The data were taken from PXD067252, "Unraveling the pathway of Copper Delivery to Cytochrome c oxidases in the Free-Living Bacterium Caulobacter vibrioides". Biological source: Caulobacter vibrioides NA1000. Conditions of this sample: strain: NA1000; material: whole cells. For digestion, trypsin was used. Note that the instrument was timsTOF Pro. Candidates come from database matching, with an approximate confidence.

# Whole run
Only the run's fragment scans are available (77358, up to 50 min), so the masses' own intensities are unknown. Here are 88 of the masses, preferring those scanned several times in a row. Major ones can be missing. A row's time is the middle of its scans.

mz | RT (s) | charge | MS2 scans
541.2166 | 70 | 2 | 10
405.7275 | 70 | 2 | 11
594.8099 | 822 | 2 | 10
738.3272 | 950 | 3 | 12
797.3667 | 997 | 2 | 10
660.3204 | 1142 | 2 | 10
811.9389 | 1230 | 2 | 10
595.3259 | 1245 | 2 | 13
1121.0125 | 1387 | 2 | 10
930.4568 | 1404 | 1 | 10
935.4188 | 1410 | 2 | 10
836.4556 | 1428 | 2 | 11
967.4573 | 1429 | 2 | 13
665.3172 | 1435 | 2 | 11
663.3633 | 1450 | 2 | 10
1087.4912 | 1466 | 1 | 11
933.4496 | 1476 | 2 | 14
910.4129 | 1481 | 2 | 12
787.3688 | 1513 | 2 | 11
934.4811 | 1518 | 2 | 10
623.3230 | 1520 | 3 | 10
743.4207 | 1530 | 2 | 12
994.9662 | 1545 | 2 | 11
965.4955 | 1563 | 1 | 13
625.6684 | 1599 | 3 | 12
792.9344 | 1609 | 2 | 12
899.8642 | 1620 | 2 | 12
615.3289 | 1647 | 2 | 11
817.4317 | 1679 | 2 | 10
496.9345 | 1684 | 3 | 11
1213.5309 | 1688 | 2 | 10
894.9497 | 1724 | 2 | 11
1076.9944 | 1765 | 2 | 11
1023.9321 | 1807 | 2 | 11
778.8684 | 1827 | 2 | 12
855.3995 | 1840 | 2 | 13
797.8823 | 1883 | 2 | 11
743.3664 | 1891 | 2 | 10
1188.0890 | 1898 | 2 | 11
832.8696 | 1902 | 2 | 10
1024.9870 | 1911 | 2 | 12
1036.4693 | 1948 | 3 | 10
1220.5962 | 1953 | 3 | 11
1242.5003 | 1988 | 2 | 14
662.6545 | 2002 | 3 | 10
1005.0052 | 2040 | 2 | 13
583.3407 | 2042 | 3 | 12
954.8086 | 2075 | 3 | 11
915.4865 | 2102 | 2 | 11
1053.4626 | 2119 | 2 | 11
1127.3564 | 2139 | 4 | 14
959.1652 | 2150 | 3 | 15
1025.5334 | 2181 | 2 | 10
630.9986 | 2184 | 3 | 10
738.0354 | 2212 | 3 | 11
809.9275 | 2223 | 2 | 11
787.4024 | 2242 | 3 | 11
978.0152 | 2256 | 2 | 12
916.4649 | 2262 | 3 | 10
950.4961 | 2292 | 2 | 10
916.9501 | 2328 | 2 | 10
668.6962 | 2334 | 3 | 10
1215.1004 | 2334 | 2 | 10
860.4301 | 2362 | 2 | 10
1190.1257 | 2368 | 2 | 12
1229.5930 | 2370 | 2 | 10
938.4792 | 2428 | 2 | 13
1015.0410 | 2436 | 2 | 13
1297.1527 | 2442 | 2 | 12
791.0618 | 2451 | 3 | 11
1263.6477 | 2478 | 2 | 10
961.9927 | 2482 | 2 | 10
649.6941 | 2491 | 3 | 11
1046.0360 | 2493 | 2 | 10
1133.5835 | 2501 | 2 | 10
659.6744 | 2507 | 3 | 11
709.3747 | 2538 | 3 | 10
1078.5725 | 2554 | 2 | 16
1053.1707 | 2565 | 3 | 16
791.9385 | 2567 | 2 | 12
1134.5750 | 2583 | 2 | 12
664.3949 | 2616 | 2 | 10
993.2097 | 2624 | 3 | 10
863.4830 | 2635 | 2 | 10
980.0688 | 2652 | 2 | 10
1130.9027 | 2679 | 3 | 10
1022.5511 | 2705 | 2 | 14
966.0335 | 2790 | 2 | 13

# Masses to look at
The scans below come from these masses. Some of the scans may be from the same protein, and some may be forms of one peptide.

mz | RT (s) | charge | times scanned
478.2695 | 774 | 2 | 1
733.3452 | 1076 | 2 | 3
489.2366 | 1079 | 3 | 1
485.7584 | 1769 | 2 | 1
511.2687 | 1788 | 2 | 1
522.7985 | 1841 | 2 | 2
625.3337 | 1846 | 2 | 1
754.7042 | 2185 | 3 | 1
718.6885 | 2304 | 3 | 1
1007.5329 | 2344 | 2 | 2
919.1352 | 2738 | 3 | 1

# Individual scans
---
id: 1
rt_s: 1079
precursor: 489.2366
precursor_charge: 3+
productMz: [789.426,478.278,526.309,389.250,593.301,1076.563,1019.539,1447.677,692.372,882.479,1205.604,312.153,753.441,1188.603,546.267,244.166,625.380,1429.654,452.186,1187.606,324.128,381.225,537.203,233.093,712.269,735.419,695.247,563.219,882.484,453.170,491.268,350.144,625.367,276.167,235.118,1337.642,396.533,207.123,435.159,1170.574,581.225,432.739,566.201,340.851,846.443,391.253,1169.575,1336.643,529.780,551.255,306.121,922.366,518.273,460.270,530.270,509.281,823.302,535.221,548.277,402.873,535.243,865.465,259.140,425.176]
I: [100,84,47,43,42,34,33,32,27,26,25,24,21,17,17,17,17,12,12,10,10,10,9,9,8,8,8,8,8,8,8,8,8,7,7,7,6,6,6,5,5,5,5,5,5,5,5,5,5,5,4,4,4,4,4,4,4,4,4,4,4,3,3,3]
Fragment annotation: 276.167: y2 +TR, 389.250: y3 +L, 526.309: y4 +H, 625.380: y5 +V, 753.441: y6 +Q, 882.479: y7 +E, 1019.539: y8 +H, 1076.563: y9 +G, 1205.604: y10 +E, 1336.643: y11 +M, 259.140: y2-NH3, 509.281: y4-NH3, 735.419: y6-H2O, 432.739: y7-H2O 2+, 529.780: y9-H2O 2+, 530.270: y9-NH3 2+, 566.201: b5-H2O, 695.247: b6-H2O, 823.302: b7-H2O, 922.366: b8-H2O, 233.093: a2, 306.121: EGH-H2O internal, 324.128: EGH internal, 452.186: GHEQ internal, 453.170: EGHE internal, 1337.642: y11 isotope
Best hit: EMEGHEQVHLTR
Probability: 0.99
Looks chimeric with: GMPVDPHPK [z=2] - 244.166: y2, 381.225: y3, 478.278: y4, 593.301: y5, 692.372: y6, 789.426: y7

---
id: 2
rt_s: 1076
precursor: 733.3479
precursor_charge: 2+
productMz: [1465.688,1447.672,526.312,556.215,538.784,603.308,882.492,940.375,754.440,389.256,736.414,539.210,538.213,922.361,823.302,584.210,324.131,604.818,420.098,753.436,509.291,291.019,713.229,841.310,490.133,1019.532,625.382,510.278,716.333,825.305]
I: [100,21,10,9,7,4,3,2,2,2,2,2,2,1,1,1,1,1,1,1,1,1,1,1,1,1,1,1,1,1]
The same neutral mass as scan 1, at another charge and at about the same time. Recurring here: that scan's y3, y4, y5, y6, y7 and y8.
Fragment annotation: 389.256: y3 +LTR, 526.312: y4 +H, 625.382: y5 +V, 753.436: y6 +Q, 882.492: y7 +E, 1019.532: y8 +H, 510.278: y8 2+, 538.784: y9 2+ +G, 603.308: y10 2+ +E, 584.210: b5, 841.310: b7 +EQ, 940.375: b8 +V, 509.291: y4-NH3, 736.414: y6-NH3, 823.302: b7-H2O, 922.361: b8-H2O, 1465.688: prec, 324.131: EGH internal
Best hit: EMEGHEQVHLTR
Probability: 0.99

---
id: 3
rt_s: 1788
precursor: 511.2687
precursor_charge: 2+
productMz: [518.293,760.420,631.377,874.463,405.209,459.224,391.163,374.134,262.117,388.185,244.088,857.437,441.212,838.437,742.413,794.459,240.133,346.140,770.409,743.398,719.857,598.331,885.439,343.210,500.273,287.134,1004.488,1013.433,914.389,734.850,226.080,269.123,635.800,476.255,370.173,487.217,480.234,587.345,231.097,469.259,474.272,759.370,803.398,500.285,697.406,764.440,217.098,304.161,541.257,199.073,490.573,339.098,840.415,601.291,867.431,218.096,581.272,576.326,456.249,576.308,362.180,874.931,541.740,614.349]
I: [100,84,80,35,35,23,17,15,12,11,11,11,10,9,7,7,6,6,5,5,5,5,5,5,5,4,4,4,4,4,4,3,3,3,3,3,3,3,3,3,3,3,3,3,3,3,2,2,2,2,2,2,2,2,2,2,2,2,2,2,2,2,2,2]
Fragment annotation: 304.161: y2 +ER, 405.209: y3 +T, 518.293: y4 +L, 631.377: y5 +L, 760.420: y6 +E, 874.463: y7 +N, 262.117: b2 +FN, 391.163: b3 +E, 287.134: y2-NH3, 388.185: y3-NH3, 500.285: y4-H2O, 614.349: y5-NH3, 742.413: y6-H2O, 743.398: y6-NH3, 857.437: y7-NH3, 374.134: b3-NH3, 487.217: b4-NH3, 231.097: TE internal
Best hit: FNELLTER
Probability: 0.99

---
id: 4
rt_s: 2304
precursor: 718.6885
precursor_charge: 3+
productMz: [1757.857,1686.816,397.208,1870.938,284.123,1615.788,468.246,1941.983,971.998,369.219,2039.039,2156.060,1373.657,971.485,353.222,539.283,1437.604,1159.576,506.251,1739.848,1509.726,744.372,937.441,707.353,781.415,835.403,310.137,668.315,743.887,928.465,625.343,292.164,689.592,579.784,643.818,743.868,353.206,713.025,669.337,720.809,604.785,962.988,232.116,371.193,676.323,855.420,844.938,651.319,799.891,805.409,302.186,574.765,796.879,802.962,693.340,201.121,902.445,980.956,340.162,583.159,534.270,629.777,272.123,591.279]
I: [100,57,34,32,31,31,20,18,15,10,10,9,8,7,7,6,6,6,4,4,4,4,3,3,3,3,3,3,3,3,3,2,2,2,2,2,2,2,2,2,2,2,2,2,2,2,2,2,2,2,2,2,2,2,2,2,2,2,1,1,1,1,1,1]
Fragment annotation: 625.343: y5, 506.251: y8 2+ +RDD, 579.784: y9 2+ +F, 643.818: y10 2+ +Q, 1373.657: y11 +S, 743.868: y12 2+ +L, 1615.788: y13 +E, 1686.816: y14 +A, 1757.857: y15 +A, 1870.938: y16 +L, 1941.983: y17 +A, 971.485: y17 2+, 2039.039: y18 +P, 284.123: b3 +DPA, 397.208: b4 +L, 468.246: b5 +A, 539.283: b6 +A, 668.315: b7 +E, 781.415: b8 +L, 799.891: y13-NH3 2+, 835.403: y14-NH3 2+, 1739.848: y15-H2O, 962.988: y17-NH3 2+, 713.025: prec-NH3 3+, 272.123: AAE internal, 353.222: PALA internal, 744.372: y12 2+ isotope
Best hit: DPALAAELSQFRDDELAHR
Probability: 0.99

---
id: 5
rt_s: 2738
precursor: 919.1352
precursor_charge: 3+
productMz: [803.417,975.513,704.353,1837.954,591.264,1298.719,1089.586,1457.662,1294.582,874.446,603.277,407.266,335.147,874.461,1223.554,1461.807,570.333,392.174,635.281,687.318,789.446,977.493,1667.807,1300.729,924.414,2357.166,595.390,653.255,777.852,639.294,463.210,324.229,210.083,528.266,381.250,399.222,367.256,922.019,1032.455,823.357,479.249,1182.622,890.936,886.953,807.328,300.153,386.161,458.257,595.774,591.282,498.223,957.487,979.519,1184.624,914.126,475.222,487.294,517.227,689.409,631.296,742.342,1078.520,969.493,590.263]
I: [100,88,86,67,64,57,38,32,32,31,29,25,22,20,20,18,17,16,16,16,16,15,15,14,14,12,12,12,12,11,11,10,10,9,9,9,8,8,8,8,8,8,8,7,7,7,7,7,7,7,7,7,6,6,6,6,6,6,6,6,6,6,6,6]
Fragment annotation: 335.147: y2 +C(cam)R, 392.174: y3 +G, 463.210: y4 +A, 591.264: y5 +Q, 704.353: y6 +I, 803.417: y7 +V, 874.461: y8 +A, 975.513: y9 +T, 1298.719: y12 +PLL, 1461.807: y13 +Y, 2357.166: y22, 300.153: b3 +DLA, 399.222: b4 +V, 528.266: b5 +E, 1223.554: b12, 1294.582: b13 +A, 1457.662: b14 +Y, 777.852: b15 2+ +P, 1667.807: b16 +L, 890.936: b17 2+ +L, 1182.622: b23 2+, 687.318: y6-NH3, 957.487: y9-H2O, 479.249: y9-H2O 2+, 1184.624: y11-NH3, 977.493: y18-NH3 2+, 639.294: b6-H2O, 517.227: b10-H2O 2+, 603.277: b12-H2O 2+, 324.229: PLL internal, 487.294: YPLL internal
Best hit: DLAVEEGAHEATAYPLLTAVIQAGC(cam)R
Probability: 0.99

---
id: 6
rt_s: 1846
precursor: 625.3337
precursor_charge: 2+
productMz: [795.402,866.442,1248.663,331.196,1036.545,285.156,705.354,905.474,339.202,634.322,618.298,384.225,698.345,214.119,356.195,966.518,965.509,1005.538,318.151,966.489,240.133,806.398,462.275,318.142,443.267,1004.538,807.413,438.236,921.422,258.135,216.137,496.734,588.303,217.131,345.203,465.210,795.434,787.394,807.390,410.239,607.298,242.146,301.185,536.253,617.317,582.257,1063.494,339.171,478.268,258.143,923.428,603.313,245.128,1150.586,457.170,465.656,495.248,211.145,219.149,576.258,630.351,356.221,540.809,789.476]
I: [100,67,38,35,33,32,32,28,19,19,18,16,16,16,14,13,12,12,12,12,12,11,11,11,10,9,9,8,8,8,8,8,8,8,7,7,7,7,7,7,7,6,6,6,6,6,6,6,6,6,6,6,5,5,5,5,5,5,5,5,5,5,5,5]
Fragment annotation: 331.196: y3 +PSK, 478.268: y4 +F, 698.345: y6 +GY, 795.402: y7 +P, 866.442: y8 +A, 965.509: y9 +V, 1036.545: y10 +A, 1150.586: y11 +N, 214.119: b2 +VN, 285.156: b3 +A, 384.225: b4 +V, 216.137: y2-H2O, 438.236: b5-NH3, 245.128: FP internal, 318.142: PGY internal, 339.202: AVAP internal, 356.195: NAVA internal, 465.210: PGYF internal, 966.518: y9 isotope
Best hit: VNAVAPGYFPSK
Probability: 0.99
Looks chimeric with: SVAAGM(ox)NPMDLK [z=2] - 258.143: b3, 603.313: y5, 921.422: y8, 1063.494: y10

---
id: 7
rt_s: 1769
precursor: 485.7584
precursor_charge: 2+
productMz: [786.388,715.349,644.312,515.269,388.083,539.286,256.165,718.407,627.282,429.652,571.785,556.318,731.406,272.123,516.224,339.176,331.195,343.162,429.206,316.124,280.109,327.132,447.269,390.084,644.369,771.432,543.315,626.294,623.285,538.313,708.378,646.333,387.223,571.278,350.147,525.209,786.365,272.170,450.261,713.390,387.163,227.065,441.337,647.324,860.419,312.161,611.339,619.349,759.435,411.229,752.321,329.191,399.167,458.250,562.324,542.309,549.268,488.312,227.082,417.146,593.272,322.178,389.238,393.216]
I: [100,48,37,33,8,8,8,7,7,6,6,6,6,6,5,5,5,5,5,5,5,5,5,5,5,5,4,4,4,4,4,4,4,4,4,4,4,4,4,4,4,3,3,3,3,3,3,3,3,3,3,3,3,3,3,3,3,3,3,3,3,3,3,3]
Fragment annotation: 272.170: y2 +PR, 329.191: y3 +G, 515.269: y4 +W, 644.312: y5 +E, 715.349: y6 +A, 786.388: y7 +A, 256.165: b3 +ALA, 627.282: y5-NH3, 272.123: AAE internal, 387.163: AEW internal
Best hit: ALAAEWGPR
Probability: 0.99

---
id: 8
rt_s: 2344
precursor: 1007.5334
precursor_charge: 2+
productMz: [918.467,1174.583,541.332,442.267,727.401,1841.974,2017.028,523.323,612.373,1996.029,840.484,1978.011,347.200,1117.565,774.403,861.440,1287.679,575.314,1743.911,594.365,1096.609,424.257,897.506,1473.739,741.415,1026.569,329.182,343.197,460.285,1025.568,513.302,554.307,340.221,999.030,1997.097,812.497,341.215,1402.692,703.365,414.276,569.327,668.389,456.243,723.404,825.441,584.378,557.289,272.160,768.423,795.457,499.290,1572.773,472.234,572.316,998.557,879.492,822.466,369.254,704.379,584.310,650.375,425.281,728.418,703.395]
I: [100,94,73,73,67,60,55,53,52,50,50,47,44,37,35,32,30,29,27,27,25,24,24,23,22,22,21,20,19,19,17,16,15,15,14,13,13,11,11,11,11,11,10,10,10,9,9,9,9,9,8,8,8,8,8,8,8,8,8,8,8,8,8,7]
Fragment annotation: 347.200: y3 +TAR, 460.285: y4 +L, 575.314: y5 +D, 703.365: y6 +Q, 774.403: y7 +A, 861.440: y8 +S, 918.467: y9 +G, 1117.565: y11 +QA, 1174.583: y12 +G, 1287.679: y13 +L, 1402.692: y14 +D, 1473.739: y15 +A, 1572.773: y16 +V, 1841.974: y19 +VGL, 272.160: b3 +TAV, 329.182: b4 +G, 442.267: b5 +L, 541.332: b6 +V, 612.373: b7 +A, 727.401: b8 +D, 840.484: b9 +L, 897.506: b10 +G, 1025.568: b11 +Q, 1096.609: b12 +A, 424.257: b5-H2O, 523.323: b6-H2O, 594.365: b7-H2O, 822.466: b9-H2O, 879.492: b10-H2O, 584.378: a7, 999.030: prec-NH3 2+, 1026.569: b11 isotope
Best hit: TAVGLVADLGQAGSAQDLTAR
Probability: 0.99

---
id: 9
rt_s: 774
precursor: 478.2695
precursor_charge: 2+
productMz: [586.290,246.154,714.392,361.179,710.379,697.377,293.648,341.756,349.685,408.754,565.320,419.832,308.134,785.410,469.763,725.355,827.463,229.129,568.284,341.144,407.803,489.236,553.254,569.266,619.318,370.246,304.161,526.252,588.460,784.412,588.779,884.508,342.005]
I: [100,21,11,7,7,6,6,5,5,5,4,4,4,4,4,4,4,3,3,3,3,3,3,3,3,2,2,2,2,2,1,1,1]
Fragment annotation: 246.154: y2 +AR, 361.179: y3 +D, 489.236: y4 +Q, 586.290: y5 +P, 293.648: y5 2+, 714.392: y6 +K, 827.463: y7 +I, 884.508: y8 +G, 370.246: b4, 710.379: b7 +PQD, 229.129: y2-NH3, 568.284: y5-H2O, 569.266: y5-NH3, 469.763: prec-NH3 2+, 341.144: PQD internal
Best hit: AGIKPQDAR
Probability: 0.99

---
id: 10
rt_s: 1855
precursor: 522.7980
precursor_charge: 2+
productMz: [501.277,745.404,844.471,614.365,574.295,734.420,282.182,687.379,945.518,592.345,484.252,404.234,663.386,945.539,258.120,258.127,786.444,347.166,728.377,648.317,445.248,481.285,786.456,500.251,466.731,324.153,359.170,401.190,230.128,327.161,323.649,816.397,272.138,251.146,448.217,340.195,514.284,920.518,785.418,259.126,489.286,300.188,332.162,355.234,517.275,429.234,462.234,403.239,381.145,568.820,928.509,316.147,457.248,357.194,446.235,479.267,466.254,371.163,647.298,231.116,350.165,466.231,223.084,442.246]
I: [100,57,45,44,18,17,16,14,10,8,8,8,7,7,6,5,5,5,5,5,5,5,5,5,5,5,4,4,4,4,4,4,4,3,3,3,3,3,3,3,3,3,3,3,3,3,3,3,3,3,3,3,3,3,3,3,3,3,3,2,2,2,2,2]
Fragment annotation: 501.277: y4, 251.146: y4 2+, 614.365: y5 +I, 745.404: y6 +M, 844.471: y7 +V, 945.518: y8 +T, 300.188: b3 +VTV, 484.252: y4-NH3, 728.377: y6-NH3, 282.182: b3-H2O, 514.284: prec-NH3 2+, 231.116: VM internal, 332.162: TVM internal, 445.248: TVMI internal
Best hit: VTVMIPTQR
Probability: 0.99
Looks chimeric with: WAVLGANGAGK [z=2] - 357.194: b3, 446.235: y5, 517.275: y6, 574.295: y7, 687.379: y8, 786.444: y9

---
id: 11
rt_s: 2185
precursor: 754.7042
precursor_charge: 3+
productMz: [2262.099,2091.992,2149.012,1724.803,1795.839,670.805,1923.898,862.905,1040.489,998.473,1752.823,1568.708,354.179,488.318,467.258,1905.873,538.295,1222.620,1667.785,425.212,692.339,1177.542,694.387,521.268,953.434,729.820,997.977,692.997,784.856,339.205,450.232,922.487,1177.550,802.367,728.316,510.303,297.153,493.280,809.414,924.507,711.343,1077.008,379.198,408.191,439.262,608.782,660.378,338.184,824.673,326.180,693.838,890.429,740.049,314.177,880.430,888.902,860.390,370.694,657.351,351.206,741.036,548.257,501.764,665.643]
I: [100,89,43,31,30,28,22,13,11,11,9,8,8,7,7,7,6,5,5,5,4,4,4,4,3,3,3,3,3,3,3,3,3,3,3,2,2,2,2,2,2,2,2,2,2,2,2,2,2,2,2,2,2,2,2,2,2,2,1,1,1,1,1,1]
Fragment annotation: 488.318: y4, 1040.489: y9, 1177.542: y10 +H, 670.805: y11 2+ +Y, 728.316: y12 2+ +D, 1568.708: y13 +I, 784.856: y13 2+, 1667.785: y14 +V, 1724.803: y15 +G, 862.905: y15 2+, 1795.839: y16 +A, 1923.898: y17 +Q, 997.977: y18 2+ +A, 2091.992: y19 +P, 2149.012: y20 +G, 339.205: b4, 467.258: b5 +Q, 538.295: b6 +A, 694.387: b8 +GV, 922.487: b10 +ID, 1222.620: b12 +YH, 860.390: y8-NH3, 1905.873: y17-H2O, 953.434: y17-H2O 2+, 450.232: b5-NH3, 521.268: b6-NH3, 510.303: a6, 2262.099: prec, 297.153: PAQ internal, 354.179: GPAQ internal, 425.212: PAQAG internal
Best hit: IGPAQAGVIDYHYGC(cam)GDSLIR
Probability: 0.99

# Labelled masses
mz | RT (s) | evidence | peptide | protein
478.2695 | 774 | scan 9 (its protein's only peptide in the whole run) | AGIKPQDAR | MAPEG family protein (A0A0H3CC08) (rests on one peptide)
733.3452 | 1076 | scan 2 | EMEGHEQVHLTR | coq7
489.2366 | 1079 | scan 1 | EMEGHEQVHLTR | coq7
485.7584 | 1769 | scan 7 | ALAAEWGPR | D-xylose 1-dehydrogenase (A0A0H3C943)
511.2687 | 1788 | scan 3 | FNELLTER | coq7
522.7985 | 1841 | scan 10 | VTVMIPTQR | hfsL
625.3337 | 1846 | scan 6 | VNAVAPGYFPSK | D-xylose 1-dehydrogenase (A0A0H3C943)
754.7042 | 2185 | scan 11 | IGPAQAGVIDYHYGC(cam)GDSLIR | hfsL
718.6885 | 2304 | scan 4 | DPALAAELSQFRDDELAHR | coq7
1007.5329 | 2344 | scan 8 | TAVGLVADLGQAGSAQDLTAR | D-xylose 1-dehydrogenase (A0A0H3C943)
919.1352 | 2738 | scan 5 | DLAVEEGAHEATAYPLLTAVIQAGC(cam)R | coq7

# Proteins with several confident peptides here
- Scans 1, 2, 3, 4 and 5: 4 peptides of 3-demethoxyubiquinol 3-hydroxylase (coq7, A0A0H3C8N7). These scans cover residues 58-77 and 133-177 of its 186 residues.
- Scans 6, 7 and 8: 3 peptides of D-xylose 1-dehydrogenase (CCNA_01345, A0A0H3C943). These scans cover residues 63-83, 180-188 and 192-203 of its 260 residues.
- Scans 10 and 11: 2 peptides of Holdfast glycosyl transferase family 2 protein HfsL (hfsL, A0A0H3C8V6). These scans cover residues 4-12 and 144-164 of its 306 residues.